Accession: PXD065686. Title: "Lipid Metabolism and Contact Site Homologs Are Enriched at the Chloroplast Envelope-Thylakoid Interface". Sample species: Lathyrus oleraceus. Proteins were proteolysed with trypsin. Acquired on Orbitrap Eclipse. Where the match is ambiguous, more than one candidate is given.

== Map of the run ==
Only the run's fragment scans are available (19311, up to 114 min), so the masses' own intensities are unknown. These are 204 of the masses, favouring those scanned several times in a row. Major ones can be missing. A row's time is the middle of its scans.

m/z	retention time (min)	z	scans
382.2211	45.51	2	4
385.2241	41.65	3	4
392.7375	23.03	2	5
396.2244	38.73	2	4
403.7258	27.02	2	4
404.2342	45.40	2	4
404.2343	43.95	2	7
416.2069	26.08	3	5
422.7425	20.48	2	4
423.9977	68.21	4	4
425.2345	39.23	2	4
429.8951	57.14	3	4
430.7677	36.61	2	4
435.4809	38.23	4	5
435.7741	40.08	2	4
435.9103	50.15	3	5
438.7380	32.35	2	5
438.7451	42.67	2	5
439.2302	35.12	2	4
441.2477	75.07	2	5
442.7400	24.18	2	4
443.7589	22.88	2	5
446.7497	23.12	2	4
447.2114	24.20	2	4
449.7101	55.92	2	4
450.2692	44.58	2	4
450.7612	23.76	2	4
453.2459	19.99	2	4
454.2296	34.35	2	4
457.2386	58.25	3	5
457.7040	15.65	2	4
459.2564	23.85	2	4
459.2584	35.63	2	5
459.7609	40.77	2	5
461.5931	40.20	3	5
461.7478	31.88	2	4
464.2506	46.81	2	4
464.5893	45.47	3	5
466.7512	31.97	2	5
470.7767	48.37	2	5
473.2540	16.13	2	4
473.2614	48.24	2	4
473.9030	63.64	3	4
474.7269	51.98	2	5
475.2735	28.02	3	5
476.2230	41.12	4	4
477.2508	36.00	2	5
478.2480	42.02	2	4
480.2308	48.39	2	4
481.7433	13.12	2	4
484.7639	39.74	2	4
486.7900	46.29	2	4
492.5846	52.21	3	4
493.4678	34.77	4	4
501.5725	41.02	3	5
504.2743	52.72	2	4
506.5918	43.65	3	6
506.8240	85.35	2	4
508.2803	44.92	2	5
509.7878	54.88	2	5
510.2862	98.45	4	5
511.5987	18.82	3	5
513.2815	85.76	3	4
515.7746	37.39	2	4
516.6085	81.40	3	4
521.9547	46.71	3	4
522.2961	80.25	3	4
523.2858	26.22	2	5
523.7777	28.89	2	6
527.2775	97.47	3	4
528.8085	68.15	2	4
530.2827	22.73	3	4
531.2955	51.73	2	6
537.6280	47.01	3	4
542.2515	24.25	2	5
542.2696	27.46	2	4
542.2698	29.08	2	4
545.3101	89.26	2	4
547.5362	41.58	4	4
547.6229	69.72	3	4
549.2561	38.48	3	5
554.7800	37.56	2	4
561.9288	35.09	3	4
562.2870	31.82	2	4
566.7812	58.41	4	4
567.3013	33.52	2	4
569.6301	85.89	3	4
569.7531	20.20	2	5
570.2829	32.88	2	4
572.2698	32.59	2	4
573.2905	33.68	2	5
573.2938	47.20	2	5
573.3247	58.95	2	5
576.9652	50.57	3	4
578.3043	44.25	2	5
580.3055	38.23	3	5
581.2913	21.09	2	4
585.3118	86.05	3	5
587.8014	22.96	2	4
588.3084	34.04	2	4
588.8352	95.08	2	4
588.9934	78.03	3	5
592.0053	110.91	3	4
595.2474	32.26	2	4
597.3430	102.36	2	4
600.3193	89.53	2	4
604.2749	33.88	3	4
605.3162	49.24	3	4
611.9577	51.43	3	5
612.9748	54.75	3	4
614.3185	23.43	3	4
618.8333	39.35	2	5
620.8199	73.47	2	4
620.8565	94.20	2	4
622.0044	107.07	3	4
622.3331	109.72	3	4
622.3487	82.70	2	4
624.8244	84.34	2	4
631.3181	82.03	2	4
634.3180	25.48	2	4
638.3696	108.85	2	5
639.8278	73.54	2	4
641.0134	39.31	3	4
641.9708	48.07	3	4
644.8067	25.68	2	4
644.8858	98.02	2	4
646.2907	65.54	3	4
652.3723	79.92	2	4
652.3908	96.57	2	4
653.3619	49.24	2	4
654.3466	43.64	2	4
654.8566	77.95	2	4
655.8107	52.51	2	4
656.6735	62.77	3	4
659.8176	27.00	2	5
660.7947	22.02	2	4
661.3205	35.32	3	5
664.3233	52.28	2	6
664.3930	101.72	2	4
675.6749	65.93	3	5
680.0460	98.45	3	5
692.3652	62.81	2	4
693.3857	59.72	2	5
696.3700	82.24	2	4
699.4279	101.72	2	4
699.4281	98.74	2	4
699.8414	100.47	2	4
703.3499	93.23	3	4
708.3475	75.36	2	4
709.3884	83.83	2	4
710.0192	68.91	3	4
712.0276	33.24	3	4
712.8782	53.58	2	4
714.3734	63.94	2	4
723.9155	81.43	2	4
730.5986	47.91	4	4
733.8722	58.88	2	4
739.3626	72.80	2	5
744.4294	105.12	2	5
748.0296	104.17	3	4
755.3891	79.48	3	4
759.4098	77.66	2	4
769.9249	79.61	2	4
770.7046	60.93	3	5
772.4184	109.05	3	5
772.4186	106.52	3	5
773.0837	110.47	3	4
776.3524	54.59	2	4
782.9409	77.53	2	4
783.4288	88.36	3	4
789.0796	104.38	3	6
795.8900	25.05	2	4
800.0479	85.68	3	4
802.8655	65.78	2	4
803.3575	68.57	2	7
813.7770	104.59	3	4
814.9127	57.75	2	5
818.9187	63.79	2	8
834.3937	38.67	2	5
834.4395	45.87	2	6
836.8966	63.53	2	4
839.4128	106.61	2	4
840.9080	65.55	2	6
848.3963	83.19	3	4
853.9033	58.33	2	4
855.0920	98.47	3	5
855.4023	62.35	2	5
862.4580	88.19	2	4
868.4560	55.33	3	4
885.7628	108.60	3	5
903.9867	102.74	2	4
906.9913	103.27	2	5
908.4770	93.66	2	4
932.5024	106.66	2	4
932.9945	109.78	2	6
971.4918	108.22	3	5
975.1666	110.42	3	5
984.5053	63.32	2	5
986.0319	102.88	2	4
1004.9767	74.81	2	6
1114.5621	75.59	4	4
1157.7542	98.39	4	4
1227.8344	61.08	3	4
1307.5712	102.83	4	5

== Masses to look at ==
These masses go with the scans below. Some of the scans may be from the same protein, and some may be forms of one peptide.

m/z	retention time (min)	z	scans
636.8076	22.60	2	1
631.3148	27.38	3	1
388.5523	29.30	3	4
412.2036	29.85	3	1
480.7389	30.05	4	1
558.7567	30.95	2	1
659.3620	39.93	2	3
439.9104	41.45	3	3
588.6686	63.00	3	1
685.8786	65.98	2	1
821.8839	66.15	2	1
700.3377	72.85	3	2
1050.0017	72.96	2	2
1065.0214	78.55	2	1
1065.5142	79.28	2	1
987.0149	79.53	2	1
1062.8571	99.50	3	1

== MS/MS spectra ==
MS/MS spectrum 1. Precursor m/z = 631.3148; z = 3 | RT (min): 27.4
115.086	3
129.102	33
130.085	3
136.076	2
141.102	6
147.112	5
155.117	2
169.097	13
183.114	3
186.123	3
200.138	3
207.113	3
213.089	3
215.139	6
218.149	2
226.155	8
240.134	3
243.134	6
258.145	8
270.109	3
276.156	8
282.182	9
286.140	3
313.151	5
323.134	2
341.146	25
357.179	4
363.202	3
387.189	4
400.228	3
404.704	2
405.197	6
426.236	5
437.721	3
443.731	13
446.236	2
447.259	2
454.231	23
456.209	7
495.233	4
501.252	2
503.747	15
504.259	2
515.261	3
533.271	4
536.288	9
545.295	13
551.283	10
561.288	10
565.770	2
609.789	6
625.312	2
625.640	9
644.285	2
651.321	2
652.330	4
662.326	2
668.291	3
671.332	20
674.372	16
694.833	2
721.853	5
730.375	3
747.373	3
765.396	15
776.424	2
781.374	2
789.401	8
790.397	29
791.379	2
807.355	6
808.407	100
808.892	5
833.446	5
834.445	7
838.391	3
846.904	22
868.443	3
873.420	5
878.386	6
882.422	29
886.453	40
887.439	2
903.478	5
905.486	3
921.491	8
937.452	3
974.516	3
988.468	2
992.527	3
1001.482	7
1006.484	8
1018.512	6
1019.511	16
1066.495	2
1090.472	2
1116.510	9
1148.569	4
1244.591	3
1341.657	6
Sequence: KAYSTPKDDPDLGVEEK 99%
Peaks accounted for:
129.102,y1-H2O
130.085,y1-NH3
136.076,imm(Y)
147.112,y1
183.114,b2-NH3
200.138,b2
213.089,int. DP
226.155,int. PK
258.145,y2-H2O
276.156,y2
286.140,int. STP
363.202,b3
387.189,y3-H2O
405.197,y3
437.721,b8-NH3++
443.731,y8++
446.236,b8++
456.209,int. PKDD
495.233,b9-NH3++
501.252,y9++
503.747,b9++
504.259,y4
533.271,b5-H2O
551.283,b5
561.288,y5
609.789,b11++
625.312,precursor-H2O+++
625.640,precursor-NH3+++
662.326,y12-H2O++
668.291,int. PKDDPD
671.332,y12++
674.372,y6
694.833,b13++
721.853,y13++
776.424,b7
789.401,y7
808.892,b15++
838.391,y15-NH3++
846.904,y15++
868.443,y8-H2O
873.420,b16++
882.422,y16++
886.453,y8
988.468,b9-H2O
1001.482,y9
1006.484,b9
1116.510,y10
1244.591,y11
1341.657,y12

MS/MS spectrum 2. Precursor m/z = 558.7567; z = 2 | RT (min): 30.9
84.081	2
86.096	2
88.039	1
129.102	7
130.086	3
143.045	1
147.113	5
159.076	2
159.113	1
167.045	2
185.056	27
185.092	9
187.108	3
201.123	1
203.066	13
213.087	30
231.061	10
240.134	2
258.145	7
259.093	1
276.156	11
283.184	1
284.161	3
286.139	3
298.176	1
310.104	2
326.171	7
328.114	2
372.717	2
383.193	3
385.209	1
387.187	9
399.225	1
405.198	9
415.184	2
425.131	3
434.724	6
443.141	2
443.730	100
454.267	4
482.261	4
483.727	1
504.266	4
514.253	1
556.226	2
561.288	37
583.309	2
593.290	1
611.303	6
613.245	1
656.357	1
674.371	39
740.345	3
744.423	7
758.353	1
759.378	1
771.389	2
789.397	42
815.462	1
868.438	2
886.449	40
Relative to scan 1, the neutral mass is about 775.42 Da lighter. The peaks in common include scan 1's y2, y3, y4, y5, y6, y7, y8 and y8++. Moved by the same mass: scan 1's b9 to 231.061 (b2 here).
Sequence: DDPDLGVEEK 99%
Peaks accounted for:
84.081,imm(K-NH3)
86.096,imm(L/I)
88.039,a1
129.102,y1-H2O
130.086,y1-NH3
147.113,y1
185.092,int. DP-CO
203.066,a2
213.087,int. DP
231.061,b2
258.145,y2-H2O
259.093,int. EE
276.156,y2
286.139,int. DLG
310.104,b3-H2O
326.171,int. PDL
328.114,b3
383.193,int. PDLG
385.209,int. DLGV
387.187,y3-H2O
399.225,int. LGVE
405.198,y3
415.184,int. GVEE
425.131,b4-H2O
434.724,y8-H2O++
443.141,b4
443.730,y8++
482.261,int. PDLGV
504.266,y4
556.226,b5
561.288,y5
611.303,int. PDLGVE
613.245,b6
656.357,y6-H2O
674.371,y6
771.389,y7-H2O
789.397,y7
868.438,y8-H2O
886.449,y8

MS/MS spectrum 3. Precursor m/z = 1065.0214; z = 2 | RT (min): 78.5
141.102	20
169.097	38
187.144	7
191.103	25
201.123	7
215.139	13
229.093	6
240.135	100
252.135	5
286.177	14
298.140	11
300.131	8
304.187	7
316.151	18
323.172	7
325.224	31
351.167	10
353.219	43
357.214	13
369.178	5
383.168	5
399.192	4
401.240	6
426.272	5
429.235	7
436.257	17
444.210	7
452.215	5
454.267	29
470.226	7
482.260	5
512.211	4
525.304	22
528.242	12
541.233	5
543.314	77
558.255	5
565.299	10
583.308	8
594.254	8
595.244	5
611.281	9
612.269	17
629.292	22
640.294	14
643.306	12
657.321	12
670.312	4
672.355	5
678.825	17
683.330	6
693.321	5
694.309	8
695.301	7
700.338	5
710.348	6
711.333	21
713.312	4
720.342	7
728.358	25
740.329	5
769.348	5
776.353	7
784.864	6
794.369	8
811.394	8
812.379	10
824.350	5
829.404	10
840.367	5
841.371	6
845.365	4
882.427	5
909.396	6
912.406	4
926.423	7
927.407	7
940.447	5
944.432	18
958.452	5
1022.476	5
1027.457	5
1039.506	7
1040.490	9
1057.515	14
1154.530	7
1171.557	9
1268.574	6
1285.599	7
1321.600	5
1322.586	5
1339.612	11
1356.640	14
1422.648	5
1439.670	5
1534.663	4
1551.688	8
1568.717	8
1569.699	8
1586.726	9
Sequence: VTDLNNATDLNNATEPAALTA 99%
Peaks accounted for:
141.102,int. PA-CO
169.097,int. PA
187.144,int. LT-CO
191.103,y2
201.123,b2
215.139,int. LT
229.093,int. NN
240.135,int. PAA
286.177,y3-H2O
298.140,b3-H2O
300.131,int. NNA
304.187,y3
316.151,b3
353.219,int. PAAL
357.214,y4-H2O
369.178,int. EPAA
401.240,a4
429.235,b4
444.210,int. TDLN
454.267,int. PAALT
525.304,y6-H2O
543.314,y6
640.294,b6-NH3
657.321,b6
672.355,y7
710.348,b7-H2O
711.333,b7-NH3
728.358,b7
811.394,b8-H2O
812.379,b8-NH3
829.404,b8
926.423,b9-H2O
927.407,b9-NH3
944.432,b9
1039.506,b10-H2O
1040.490,b10-NH3
1057.515,b10
1154.530,b11-NH3
1171.557,b11
1268.574,b12-NH3
1285.599,b12
1339.612,b13-NH3
1356.640,b13
1439.670,b14-H2O
1568.717,b15-H2O
1569.699,b15-NH3
1586.726,b15

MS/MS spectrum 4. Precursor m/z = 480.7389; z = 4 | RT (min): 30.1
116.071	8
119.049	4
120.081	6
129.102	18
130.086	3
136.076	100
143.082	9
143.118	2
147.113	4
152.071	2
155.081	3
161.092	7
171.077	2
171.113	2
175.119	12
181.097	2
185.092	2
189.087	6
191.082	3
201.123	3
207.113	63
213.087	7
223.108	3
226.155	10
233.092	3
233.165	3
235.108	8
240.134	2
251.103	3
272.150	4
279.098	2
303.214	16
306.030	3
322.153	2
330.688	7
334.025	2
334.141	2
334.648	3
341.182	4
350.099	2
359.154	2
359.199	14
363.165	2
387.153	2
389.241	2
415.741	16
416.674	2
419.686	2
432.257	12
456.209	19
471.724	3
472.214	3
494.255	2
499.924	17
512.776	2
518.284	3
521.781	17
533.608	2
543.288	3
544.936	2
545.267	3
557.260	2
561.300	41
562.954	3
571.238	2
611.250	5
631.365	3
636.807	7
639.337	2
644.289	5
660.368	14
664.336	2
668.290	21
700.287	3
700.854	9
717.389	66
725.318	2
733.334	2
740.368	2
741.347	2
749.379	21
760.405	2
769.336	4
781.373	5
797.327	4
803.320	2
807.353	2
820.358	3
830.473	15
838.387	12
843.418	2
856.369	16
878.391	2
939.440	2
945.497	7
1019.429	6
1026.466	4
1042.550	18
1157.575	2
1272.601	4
Sequence: AYSTPKDDPDLGVEEKR 99%
Peaks accounted for:
136.076,imm(Y)
143.118,int. LG-CO
161.092,int. ST-CO
171.077,int. ST-H2O
171.113,int. LG
175.119,y1
185.092,int. DP-CO
189.087,int. ST
207.113,a2
213.087,int. DP
223.108,int. YS-CO
226.155,int. PK
233.092,int. YS-H2O
235.108,b2
251.103,int. YS
272.150,y4-H2O++
303.214,y2
330.688,y5++
341.182,int. PKD
359.154,int. KDD
359.199,y6++
415.741,y7++
432.257,y3
456.209,int. PKDD
499.924,y13+++
512.776,y9-H2O++
521.781,y9++
533.608,y14+++
543.288,y4-H2O
561.300,y4
636.807,y11++
660.368,y5
668.290,int. PKDDPD
700.854,y12++
717.389,y6
749.379,y13++
830.473,y7
843.418,y15++
878.391,b8
945.497,y8
1042.550,y9
1157.575,y10
1272.601,y11

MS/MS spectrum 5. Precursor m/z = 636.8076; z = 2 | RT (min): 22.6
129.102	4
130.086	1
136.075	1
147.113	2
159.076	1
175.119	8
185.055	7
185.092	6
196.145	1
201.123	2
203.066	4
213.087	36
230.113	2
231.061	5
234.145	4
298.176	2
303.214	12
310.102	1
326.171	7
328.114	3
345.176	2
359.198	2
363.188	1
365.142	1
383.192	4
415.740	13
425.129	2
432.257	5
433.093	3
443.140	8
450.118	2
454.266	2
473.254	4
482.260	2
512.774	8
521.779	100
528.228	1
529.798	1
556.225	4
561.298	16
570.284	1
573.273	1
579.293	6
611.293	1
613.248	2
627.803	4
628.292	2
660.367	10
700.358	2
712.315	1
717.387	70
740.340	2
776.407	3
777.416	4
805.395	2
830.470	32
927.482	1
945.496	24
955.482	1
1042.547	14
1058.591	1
Relative to scan 2, the neutral mass is about 156.10 Da heavier. Shared peaks include scan 2's b2, b3, b4, b5 and b6. Moved by the same mass: scan 2's y1 to 303.214 (y2 here), y2 to 432.257 (y3 here), y3 to 561.298 (y4 here), y4 to 660.367 (y5 here), y5 to 717.387 (y6 here).
Sequence: DDPDLGVEEKR 99%
Peaks accounted for:
175.119,y1
185.092,int. DP-CO
203.066,a2
213.087,int. DP
231.061,b2
303.214,y2
310.102,b3-H2O
326.171,int. PDL
328.114,b3
359.198,y6++
383.192,int. PDLG
415.740,y7++
425.129,b4-H2O
432.257,y3
443.140,b4
473.254,y8++
482.260,int. PDLGV
512.774,y9-H2O++
521.779,y9++
528.228,a5
556.225,b5
561.298,y4
570.284,y10-H2O++
579.293,y10++
613.248,b6
627.803,precursor-H2O++
628.292,precursor-NH3++
660.367,y5
700.358,y6-NH3
712.315,b7
717.387,y6
830.470,y7
927.482,y8-H2O
945.496,y8
1042.547,y9

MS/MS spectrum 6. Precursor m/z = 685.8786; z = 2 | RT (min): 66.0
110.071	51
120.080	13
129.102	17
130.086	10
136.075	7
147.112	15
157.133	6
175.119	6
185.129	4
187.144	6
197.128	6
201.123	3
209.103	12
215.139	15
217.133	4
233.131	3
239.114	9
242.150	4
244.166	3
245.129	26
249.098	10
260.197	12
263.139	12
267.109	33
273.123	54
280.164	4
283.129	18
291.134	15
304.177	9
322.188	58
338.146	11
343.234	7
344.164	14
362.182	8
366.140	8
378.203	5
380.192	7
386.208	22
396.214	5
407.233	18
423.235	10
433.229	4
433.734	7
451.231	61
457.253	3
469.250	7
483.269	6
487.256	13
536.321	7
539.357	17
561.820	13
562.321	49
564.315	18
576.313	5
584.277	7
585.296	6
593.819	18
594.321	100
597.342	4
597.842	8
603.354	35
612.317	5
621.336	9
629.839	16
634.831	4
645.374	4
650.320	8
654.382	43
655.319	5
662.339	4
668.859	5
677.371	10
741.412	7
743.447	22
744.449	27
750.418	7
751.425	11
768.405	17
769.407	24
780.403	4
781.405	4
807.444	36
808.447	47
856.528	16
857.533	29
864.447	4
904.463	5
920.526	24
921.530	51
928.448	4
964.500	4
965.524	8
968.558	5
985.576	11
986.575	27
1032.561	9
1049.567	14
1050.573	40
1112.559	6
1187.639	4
Sequence: LAHEIGFPVM[+15.9949]IK 99%
Peaks accounted for:
110.071,imm(H)
120.080,imm(F)
129.102,y1-H2O
130.086,y1-NH3
147.112,y1
157.133,a2
185.129,b2
260.197,y2
304.177,b3-H2O
322.188,b3
338.146,int. AHE
343.234,y3-CH4SO
344.164,int. PVM[+15.9949]
362.182,int. HEI-H2O
380.192,int. HEI
407.233,y3
423.235,a4
433.229,b8++
451.231,b4
536.321,a5
539.357,y5-CH4SO
561.820,y10-CH4SO++
564.315,b5
593.819,y10++
603.354,y5
621.336,b6
677.371,precursor-NH3++
743.447,y7-CH4SO
750.418,y6
768.405,b7
807.444,y7
856.528,y8-CH4SO
920.526,y8
985.576,y9-CH4SO
1049.567,y9

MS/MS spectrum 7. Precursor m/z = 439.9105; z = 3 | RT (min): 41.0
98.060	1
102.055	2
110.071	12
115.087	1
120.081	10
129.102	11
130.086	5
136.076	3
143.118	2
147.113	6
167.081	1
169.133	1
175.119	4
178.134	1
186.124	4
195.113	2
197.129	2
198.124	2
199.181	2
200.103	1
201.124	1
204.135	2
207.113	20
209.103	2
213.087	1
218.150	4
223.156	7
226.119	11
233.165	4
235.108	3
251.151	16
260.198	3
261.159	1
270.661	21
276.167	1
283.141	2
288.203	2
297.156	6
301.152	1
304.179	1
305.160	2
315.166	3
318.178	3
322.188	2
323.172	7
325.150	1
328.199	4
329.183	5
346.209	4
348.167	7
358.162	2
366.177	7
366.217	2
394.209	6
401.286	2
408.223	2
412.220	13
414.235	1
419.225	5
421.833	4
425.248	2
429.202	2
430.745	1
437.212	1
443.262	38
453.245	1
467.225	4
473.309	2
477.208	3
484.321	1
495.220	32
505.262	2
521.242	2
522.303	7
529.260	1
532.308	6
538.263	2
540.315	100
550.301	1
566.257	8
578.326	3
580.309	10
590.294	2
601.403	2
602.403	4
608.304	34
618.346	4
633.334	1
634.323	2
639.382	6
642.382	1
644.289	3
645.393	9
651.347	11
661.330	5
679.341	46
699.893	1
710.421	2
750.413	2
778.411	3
Sequence: HLDELAVPPQAK 99%
Peaks accounted for:
102.055,imm(E)
110.071,imm(H)
129.102,y1-H2O
130.086,y1-NH3
147.113,y1
169.133,int. VP-CO
195.113,int. PP
197.129,int. VP
198.124,int. PQ-CO
200.103,int. QA
201.124,y2-NH3
218.150,y2
223.156,a2
226.119,int. PQ
251.151,b2
270.661,y5++
297.156,int. PQA
323.172,int. PPQ
328.199,y3-H2O
329.183,y3-NH3
346.209,y3
348.167,b3-H2O
358.162,int. LDE
366.177,b3
394.209,int. PPQA
425.248,y4-H2O
443.262,y4
467.225,a4
477.208,b4-H2O
495.220,b4
540.315,y5
580.309,a5
590.294,b5-H2O
608.304,b5
639.382,y6
651.347,a6
661.330,b6-H2O
679.341,b6
710.421,y7
750.413,a7
778.411,b7
Likely also present: SFLLTNGK (2+, m/z 440.25): y2 204.135, b2 235.108, y3 318.178, y4 419.225, y5 532.308, y6 645.393

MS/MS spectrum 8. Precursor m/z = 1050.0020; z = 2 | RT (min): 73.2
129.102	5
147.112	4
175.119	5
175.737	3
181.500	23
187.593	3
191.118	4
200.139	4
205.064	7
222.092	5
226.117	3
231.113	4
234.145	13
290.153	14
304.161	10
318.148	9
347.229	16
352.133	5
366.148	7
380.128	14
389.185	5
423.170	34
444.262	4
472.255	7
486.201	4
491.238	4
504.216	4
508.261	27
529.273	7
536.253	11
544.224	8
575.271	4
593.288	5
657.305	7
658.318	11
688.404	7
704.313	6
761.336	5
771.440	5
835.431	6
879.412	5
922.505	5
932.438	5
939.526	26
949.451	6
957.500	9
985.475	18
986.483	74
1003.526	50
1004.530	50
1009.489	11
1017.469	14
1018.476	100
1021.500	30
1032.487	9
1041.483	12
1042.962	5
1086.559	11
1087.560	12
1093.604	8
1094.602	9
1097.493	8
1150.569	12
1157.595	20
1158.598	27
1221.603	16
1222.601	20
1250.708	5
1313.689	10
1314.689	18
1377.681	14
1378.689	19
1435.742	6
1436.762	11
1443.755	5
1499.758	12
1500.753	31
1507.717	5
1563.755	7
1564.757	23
Sequence: AFM[+15.9949]GIGEGVAMPAM[+31.9898]NNILSK 55%; else AFM[+15.9949]GIGEGVAM[+31.9898]PAMNNILSK 35%
Peaks accounted for under the best match:
129.102,y1-H2O
147.112,y1
191.118,a2
234.145,y2
347.229,y3
366.148,b3
423.170,b4
472.255,b5-CH4SO
508.261,a5
529.273,b6-CH4SO
536.253,b5
575.271,b6-H2O
658.318,b7-CH4SO
688.404,y6
704.313,b7-H2O
761.336,b8-H2O
932.438,y18-NH3++
949.451,b10
1041.483,precursor-NH3++
1150.569,y10
1221.603,y11
1222.601,y11 iso1
1377.681,y13
1378.689,y13 iso1
1563.755,y15

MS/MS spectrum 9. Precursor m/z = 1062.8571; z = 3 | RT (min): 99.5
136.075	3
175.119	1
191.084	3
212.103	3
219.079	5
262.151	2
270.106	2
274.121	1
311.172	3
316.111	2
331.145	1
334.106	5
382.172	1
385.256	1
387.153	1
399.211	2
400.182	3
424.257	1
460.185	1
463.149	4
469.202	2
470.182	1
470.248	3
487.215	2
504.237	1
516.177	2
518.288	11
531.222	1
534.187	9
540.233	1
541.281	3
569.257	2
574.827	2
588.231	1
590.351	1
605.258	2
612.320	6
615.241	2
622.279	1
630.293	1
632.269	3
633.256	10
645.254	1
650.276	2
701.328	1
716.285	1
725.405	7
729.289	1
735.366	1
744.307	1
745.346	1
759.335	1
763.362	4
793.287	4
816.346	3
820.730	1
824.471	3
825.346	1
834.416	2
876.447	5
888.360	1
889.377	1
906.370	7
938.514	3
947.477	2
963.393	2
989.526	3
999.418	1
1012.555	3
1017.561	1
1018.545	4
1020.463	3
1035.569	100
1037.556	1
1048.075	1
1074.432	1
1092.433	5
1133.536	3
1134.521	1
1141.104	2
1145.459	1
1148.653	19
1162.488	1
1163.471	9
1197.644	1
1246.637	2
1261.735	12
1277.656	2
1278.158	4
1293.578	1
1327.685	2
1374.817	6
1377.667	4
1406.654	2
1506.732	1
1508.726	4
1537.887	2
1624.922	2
Sequence: M[+15.9949]ADEAVC[+57.0215]IGEAPSSQSYLLIPNVLAAAHSR 99%
Peaks accounted for:
136.075,imm(Y)
175.119,y1
191.084,a2
212.103,int. PN
219.079,b2
262.151,y2
270.106,b3-CH4SO
274.121,int. C[+57.0215]I
311.172,int. PNV
316.111,int. ADE
331.145,int. AVC[+57.0215]
334.106,b3
387.153,int. ADEA
399.211,y3
400.182,int. PSSQ
424.257,int. IPNV
460.185,int. EAVC[+57.0215]
463.149,b4
470.248,y4
487.215,int. PSSQS
516.177,b5-H2O
518.288,y10++
534.187,b5
541.281,y5
569.257,b6-CH4SO
574.827,y11++
605.258,a6
612.320,y6
615.241,b6-H2O
633.256,b6
650.276,int. PSSQSY
725.405,y7
729.289,b7-CH4SO
793.287,b7
824.471,y8
888.360,b8-H2O
906.370,b8
938.514,y9
963.393,b9
1012.555,y19++
1017.561,y10-H2O
1018.545,y10-NH3
1035.569,y10
1048.075,y20++
1074.432,b10-H2O
1092.433,b10
1141.104,y22++
1145.459,b11-H2O
1148.653,y11
1163.471,b11
1197.644,y23++
1261.735,y12
1277.656,y24++
1278.158,y24++ iso1
1374.817,y13
1506.732,b29++
1537.887,y14
1624.922,y15

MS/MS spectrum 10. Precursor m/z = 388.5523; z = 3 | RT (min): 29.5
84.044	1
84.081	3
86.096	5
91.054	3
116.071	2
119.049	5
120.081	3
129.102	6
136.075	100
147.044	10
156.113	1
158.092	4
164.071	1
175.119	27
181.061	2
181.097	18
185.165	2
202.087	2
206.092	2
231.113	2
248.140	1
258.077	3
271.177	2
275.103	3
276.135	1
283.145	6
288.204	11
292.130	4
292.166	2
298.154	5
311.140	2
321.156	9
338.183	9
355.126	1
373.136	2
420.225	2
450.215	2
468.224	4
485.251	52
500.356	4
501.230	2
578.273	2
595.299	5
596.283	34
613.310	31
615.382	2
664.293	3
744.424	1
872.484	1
Sequence: YKQEDIVLR 99%
Peaks accounted for:
84.044,imm(E-H2O)
84.081,imm(K-NH3)
86.096,imm(L/I)
136.075,imm(Y)
158.092,y1-NH3
175.119,y1
271.177,y2-NH3
288.204,y2
292.166,b2
355.126,int. QED-H2O
373.136,int. QED
420.225,b3
500.356,y4
501.230,int. KQED
615.382,y5
664.293,b5
744.424,y6
872.484,y7

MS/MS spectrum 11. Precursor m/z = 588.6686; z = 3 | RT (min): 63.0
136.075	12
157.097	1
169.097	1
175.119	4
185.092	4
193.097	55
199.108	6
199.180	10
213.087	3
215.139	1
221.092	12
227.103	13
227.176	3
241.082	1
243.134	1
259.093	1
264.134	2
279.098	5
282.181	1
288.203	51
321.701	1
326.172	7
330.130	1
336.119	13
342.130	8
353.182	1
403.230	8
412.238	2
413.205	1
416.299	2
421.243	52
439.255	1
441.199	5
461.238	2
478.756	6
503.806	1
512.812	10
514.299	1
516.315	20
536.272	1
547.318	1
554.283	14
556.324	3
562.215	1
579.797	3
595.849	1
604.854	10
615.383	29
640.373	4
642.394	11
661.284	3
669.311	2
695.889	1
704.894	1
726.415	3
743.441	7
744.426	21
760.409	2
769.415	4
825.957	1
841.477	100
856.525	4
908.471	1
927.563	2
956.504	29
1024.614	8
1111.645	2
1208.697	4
Sequence: LLEEAPSPALTPELRK 99%
Peaks accounted for:
199.180,a2
227.176,b2
321.701,y5++
416.299,y3
503.806,y9-H2O++
512.812,y9++
547.318,y10-H2O++
556.324,y10++
595.849,y11-H2O++
604.854,y11++
640.373,y12++
642.394,y5
695.889,y13-H2O++
704.894,y13++
726.415,y6-NH3
743.441,y6
760.409,y14-H2O++
769.415,y14++
825.957,y15++
856.525,y7
908.471,b9
927.563,y8
1024.614,y9
1111.645,y10
1208.697,y11
Likely also present: GYDPEVIDIR (2+, m/z 588.80): y1 175.119, b2 221.092, y2 288.203, b3 336.119, y3 403.230, y4 516.315, b5 562.215, y5 615.383, b6 661.284, y6 744.426, y7 841.477, y8 956.504

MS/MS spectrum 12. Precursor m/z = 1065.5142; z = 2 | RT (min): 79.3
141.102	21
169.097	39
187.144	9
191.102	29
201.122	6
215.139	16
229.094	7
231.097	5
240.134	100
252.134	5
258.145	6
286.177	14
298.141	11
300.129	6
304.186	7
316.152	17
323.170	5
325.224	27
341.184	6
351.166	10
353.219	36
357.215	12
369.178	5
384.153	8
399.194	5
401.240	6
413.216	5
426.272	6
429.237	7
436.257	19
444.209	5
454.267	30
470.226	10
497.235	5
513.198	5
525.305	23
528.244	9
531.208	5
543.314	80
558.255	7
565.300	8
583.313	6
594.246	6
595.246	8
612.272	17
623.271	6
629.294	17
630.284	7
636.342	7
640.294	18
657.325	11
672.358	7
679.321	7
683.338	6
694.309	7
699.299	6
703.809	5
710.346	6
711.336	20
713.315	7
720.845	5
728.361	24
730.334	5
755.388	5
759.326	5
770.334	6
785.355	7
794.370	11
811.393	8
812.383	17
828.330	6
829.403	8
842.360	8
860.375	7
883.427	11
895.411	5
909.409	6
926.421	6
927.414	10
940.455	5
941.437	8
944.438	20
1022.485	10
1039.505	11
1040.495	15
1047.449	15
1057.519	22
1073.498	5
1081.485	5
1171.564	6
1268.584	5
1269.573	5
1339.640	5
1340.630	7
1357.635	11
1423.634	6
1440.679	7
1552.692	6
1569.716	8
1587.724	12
Compared with scan 3, the neutral mass is about 0.99 Da heavier. The peaks in common include that scan's b8, b9, b10, b11, y2, y3, y6 and y7. Moved by the same mass: scan 3's b13 to 1357.635, b15 to 1587.724.
Sequence: VTDLNNATDLNN[+0.9840]ATEPAALTA 85%; else VTDLNNATDLN[+0.9840]NATEPAALTA 5%
Peaks accounted for under the best match:
141.102,int. PA-CO
169.097,int. PA
187.144,int. LT-CO
191.102,y2
201.122,b2
215.139,int. LT
229.094,int. NN
231.097,int. TE
240.134,int. PAA
286.177,y3-H2O
298.141,b3-H2O
300.129,int. NNA
304.186,y3
316.152,b3
353.219,int. PAAL
357.215,y4-H2O
369.178,int. EPAA
401.240,a4
413.216,int. LNNA
429.237,b4
444.209,int. TDLN
454.267,int. PAALT
525.305,y6-H2O
543.314,y6
640.294,b6-NH3
657.325,b6
672.358,y7
710.346,b7-H2O
711.336,b7-NH3
728.361,b7
755.388,y8-H2O
811.393,b8-H2O
812.383,b8-NH3
829.403,b8
926.421,b9-H2O
927.414,b9-NH3
944.438,b9
1039.505,b10-H2O
1040.495,b10-NH3
1057.519,b10
1073.498,y11
1171.564,b11
1268.584,b12-H2O
1269.573,b12-NH3
1357.635,b13
1440.679,b14-H2O
1569.716,b15-H2O
1587.724,b15

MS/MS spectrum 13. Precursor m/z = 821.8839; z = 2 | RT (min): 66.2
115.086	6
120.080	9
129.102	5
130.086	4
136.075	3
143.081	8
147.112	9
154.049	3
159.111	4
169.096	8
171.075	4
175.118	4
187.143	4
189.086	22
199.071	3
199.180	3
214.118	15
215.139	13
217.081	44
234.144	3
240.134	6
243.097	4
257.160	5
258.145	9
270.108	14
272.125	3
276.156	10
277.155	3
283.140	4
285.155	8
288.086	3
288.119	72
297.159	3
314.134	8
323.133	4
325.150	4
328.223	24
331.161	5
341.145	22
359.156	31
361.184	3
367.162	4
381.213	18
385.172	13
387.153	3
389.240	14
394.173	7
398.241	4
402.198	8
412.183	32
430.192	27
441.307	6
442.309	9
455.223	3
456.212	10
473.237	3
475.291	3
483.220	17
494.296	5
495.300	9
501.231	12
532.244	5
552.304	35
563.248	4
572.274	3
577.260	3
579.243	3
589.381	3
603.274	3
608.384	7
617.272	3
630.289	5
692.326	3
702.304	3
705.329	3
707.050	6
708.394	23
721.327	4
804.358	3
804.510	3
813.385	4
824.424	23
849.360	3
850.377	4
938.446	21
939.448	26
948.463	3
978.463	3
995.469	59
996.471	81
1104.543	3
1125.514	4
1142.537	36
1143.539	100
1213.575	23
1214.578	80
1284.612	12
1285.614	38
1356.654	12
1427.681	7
Sequence: SEAAAAFGN[+0.9840]DGVYLEK 98%
Peaks accounted for:
115.086,int. AA-CO
120.080,imm(F)
129.102,y1-H2O
130.086,y1-NH3
136.075,imm(Y)
143.081,int. AA
147.112,y1
189.086,a2
199.071,b2-H2O
214.118,int. AAA
217.081,b2
258.145,y2-H2O
270.108,b3-H2O
272.125,int. EAA
276.156,y2
277.155,int. YL
285.155,int. AAAA
288.119,b3
331.161,a4
341.145,b4-H2O
359.156,b4
361.184,int. AAAF
387.153,int. N[+0.9840]DGV
389.240,y3
402.198,a5
412.183,b5-H2O
430.192,b5
473.237,a6
483.220,b6-H2O
501.231,b6
552.304,y4
630.289,b7-H2O
708.394,y6
938.446,y8
995.469,y9
1125.514,y10-NH3
1142.537,y10
1213.575,y11
1284.612,y12

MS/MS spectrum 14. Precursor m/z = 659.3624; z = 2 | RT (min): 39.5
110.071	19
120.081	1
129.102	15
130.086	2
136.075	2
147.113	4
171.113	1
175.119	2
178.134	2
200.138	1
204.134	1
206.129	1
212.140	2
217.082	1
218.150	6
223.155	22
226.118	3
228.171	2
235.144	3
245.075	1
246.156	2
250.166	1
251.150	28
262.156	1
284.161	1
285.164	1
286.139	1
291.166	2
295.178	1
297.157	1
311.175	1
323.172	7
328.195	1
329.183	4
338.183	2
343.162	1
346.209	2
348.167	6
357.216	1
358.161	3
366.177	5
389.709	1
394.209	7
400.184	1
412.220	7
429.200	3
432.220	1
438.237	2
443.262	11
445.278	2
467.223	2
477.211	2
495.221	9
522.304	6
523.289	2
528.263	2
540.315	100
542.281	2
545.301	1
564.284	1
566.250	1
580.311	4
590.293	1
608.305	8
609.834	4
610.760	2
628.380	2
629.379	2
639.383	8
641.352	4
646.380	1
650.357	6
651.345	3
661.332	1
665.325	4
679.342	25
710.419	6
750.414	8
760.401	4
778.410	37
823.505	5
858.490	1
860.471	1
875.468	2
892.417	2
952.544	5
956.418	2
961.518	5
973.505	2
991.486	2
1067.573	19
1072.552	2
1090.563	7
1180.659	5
The same neutral mass as scan 7, in a different charge state. Recurring here: that scan's b7, y1, y2, y3, y4, y5, y6 and y7.
Sequence: HLDELAVPPQAK 99%
Peaks accounted for:
110.071,imm(H)
129.102,y1-H2O
130.086,y1-NH3
147.113,y1
171.113,int. AV
200.138,y2-H2O
217.082,int. DE-CO
218.150,y2
223.155,a2
226.118,int. PQ
245.075,int. DE
251.150,b2
297.157,int. PQA
323.172,int. PPQ
328.195,y3-H2O
329.183,y3-NH3
338.183,a3
346.209,y3
348.167,b3-H2O
358.161,int. LDE
366.177,b3
389.709,b7++
394.209,int. PPQA
429.200,int. DELA
438.237,b8++
443.262,y4
467.223,a4
477.211,b4-H2O
495.221,b4
523.289,y5-NH3
540.315,y5
542.281,b10-NH3++
580.311,a5
590.293,b5-H2O
608.305,b5
639.383,y6
650.357,precursor-H2O++
651.345,a6
661.332,b6-H2O
679.342,b6
710.419,y7
750.414,a7
760.401,b7-H2O
778.410,b7
823.505,y8
875.468,b8
952.544,y9
1067.573,y10
1180.659,y11

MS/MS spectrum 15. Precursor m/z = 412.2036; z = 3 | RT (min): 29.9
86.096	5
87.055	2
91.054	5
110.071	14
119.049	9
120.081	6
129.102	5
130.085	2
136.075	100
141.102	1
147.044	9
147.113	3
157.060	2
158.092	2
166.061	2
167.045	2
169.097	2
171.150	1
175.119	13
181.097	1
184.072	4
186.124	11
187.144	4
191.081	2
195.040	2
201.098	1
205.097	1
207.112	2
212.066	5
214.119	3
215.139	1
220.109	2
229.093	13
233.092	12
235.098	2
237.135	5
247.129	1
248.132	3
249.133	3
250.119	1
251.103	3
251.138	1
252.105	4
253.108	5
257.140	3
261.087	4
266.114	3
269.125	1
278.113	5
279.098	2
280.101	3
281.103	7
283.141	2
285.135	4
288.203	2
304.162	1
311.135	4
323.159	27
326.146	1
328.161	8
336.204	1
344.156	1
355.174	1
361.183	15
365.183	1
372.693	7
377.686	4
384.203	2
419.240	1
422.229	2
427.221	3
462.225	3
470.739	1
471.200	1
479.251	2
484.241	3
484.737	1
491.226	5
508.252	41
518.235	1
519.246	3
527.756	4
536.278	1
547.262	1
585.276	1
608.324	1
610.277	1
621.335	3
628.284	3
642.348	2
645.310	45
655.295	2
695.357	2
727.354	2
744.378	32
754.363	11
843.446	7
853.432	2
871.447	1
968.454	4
Sequence: YNNVVHFGER 99%
Peaks accounted for:
87.055,imm(N)
110.071,imm(H)
120.081,imm(F)
136.075,imm(Y)
158.092,y1-NH3
175.119,y1
181.097,y3++
186.124,int. NV-CO
201.098,int. NN-CO
205.097,int. FG
214.119,int. NV
229.093,int. NN
237.135,int. VH
250.119,a2
257.140,int. HF-CO
261.087,b2-NH3
278.113,b2
285.135,int. HF
304.162,y2
323.159,y5++
328.161,int. NNV
336.204,int. VVH
344.156,y3-NH3
355.174,b6-H2O++
361.183,y3
372.693,y6++
384.203,int. VHF
422.229,y7++
470.739,y8-NH3++
471.200,int. HFGE
479.251,y8++
491.226,b4
508.252,y4
527.756,y9-NH3++
628.284,y5-NH3
645.310,y5
727.354,b6
744.378,y6
843.446,y7

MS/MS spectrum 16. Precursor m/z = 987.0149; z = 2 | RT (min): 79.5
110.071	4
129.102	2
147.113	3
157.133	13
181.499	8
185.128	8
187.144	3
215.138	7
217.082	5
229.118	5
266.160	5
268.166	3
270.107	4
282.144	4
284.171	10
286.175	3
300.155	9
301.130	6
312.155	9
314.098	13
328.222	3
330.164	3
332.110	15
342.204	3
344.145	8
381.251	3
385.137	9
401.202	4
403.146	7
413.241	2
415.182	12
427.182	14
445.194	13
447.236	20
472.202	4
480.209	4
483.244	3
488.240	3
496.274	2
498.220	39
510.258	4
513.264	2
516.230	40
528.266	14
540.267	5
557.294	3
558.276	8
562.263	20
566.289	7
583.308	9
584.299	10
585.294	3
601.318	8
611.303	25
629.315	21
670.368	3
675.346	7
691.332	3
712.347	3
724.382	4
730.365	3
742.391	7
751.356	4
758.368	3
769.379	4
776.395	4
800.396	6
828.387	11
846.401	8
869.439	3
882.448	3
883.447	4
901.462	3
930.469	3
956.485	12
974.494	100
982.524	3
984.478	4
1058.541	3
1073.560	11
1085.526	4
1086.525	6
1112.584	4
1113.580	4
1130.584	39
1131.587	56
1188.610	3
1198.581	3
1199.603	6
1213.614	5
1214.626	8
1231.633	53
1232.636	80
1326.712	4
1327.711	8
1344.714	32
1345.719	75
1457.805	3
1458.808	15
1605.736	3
Sequence: ALDDTIITGVPTTIDYHK 99%
Peaks accounted for:
110.071,imm(H)
129.102,y1-H2O
147.113,y1
157.133,a2
185.128,b2
187.144,int. TI-CO
215.138,int. TI
217.082,int. DT
229.118,int. LD
266.160,y2-H2O
282.144,b3-H2O
284.171,y2
300.155,b3
301.130,int. YH
312.155,int. DTI-H2O
314.098,int. DDT-H2O
328.222,int. TII
330.164,int. DTI
332.110,int. DDT
344.145,int. LDD
413.241,int. PTTI
415.182,b4
445.194,int. LDDT
447.236,y3
498.220,b5-H2O
516.230,b5
528.266,int. PTTID
562.263,y4
601.318,a6
611.303,b6-H2O
629.315,b6
675.346,y5
691.332,int. PTTIDY
724.382,b7-H2O
742.391,b7
776.395,y6
882.448,b9-H2O
956.485,y8-H2O
974.494,y8
1073.560,y9
1112.584,y10-H2O
1113.580,y10-H2O iso1
1130.584,y10
1213.614,y11-H2O
1231.633,y11
1232.636,y11 iso1
1326.712,y12-H2O
1344.714,y12
1457.805,y13

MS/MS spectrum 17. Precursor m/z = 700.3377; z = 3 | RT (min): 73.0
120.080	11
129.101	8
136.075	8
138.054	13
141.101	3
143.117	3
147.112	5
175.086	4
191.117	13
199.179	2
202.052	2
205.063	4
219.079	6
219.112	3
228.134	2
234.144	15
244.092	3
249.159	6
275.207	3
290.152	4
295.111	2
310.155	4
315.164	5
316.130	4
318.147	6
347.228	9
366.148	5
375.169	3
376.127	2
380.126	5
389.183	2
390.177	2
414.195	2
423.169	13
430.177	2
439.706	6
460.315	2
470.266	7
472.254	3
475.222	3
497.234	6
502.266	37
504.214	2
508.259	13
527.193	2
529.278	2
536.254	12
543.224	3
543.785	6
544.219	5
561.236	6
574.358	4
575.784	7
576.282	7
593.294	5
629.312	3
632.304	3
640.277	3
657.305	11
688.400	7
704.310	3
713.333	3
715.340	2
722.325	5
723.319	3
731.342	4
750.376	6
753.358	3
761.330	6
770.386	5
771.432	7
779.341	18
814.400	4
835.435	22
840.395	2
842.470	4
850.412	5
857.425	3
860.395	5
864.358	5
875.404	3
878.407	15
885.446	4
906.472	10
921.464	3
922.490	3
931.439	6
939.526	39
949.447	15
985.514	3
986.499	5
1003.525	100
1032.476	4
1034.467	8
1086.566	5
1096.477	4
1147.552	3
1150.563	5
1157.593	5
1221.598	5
Sequence: AFM[+15.9949]GIGEGVAMPAM[+31.9898]NNILSK 70%; else AFM[+15.9949]GIGEGVAM[+31.9898]PAMNNILSK 20%
Peaks accounted for under the best match:
120.080,imm(F)
129.101,y1-H2O
147.112,y1
191.117,a2
219.112,b2
228.134,int. GIG
234.144,y2
244.092,int. GEG
318.147,int. M[+15.9949]GI
347.228,y3
366.148,b3
375.169,int. M[+15.9949]GIG
423.169,b4
460.315,y4
472.254,b5-CH4SO
508.259,a5
529.278,b6-CH4SO
536.254,b5
574.358,y5
575.784,y10++
576.282,y10++ iso1
688.400,y6
704.310,b7-H2O
715.340,b8-CH4SO
722.325,b7
761.330,b8-H2O
779.341,b8
850.412,a9
860.395,b9-H2O
878.407,b9
885.446,b10-CH4SO
931.439,b10-H2O
949.447,b10
1150.563,y10
1221.598,y11

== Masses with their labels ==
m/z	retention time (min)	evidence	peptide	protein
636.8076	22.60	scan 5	DDPDLGVEEKR	Ascorbate transporter (A0A9D4XMV0)
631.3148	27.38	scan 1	KAYSTPKDDPDLGVEEK	Ascorbate transporter (A0A9D4XMV0)
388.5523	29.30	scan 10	YKQEDIVLR	Biotin carboxylase (A0A9D4VGS8)
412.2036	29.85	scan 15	YNNVVHFGER	Biotin carboxylase (A0A9D4VGS8)
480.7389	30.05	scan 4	AYSTPKDDPDLGVEEKR	Ascorbate transporter (A0A9D4XMV0)
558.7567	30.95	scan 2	DDPDLGVEEK	Ascorbate transporter (A0A9D4XMV0)
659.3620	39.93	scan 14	HLDELAVPPQAK	Biotin carboxylase (A0A9D4VGS8)
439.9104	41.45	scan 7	HLDELAVPPQAK	Biotin carboxylase (A0A9D4VGS8)
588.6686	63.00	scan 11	LLEEAPSPALTPELRK	Biotin carboxylase (A0A9D4VGS8)
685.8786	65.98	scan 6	LAHEIGFPVM[+15.9949]IK	Biotin carboxylase (A0A9D4VGS8)
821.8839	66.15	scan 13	SEAAAAFGN[+0.9840]DGVYLEK	Biotin carboxylase (A0A9D4VGS8)
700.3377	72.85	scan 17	AFM[+15.9949]GIGEGVAMPAM[+31.9898]NNILSK (site uncertain)	Ascorbate transporter (A0A9D4XMV0)
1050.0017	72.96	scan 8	AFM[+15.9949]GIGEGVAMPAM[+31.9898]NNILSK (site uncertain)	Ascorbate transporter (A0A9D4XMV0)
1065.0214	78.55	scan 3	VTDLNNATDLNNATEPAALTA	Biotin carboxylase (A0A9D4VGS8)
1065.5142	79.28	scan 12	VTDLNNATDLNN[+0.9840]ATEPAALTA (site uncertain)	Biotin carboxylase (A0A9D4VGS8)
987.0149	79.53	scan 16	ALDDTIITGVPTTIDYHK	Biotin carboxylase (A0A9D4VGS8)
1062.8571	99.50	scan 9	M[+15.9949]ADEAVC[+57.0215]IGEAPSSQSYLLIPNVLAAAHSR	Biotin carboxylase (A0A9D4VGS8)

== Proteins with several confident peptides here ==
- Scans 1, 2, 4, 5, 8 and 17: 5 peptides of Ascorbate transporter (KIW84_045294, A0A9D4XMV0). These scans cover residues 278-297 and 356-373 of its 588 residues.
- Scans 3, 6, 7, 9, 10, 11, 12, 13, 14, 15 and 16: 9 peptides of Biotin carboxylase (KIW84_070615, A0A9D4VGS8). These scans cover residues 116-145, 219-230, 258-273, 290-299, 310-325, 395-403, 478-495, 516-527 and 534-554 of its 554 residues.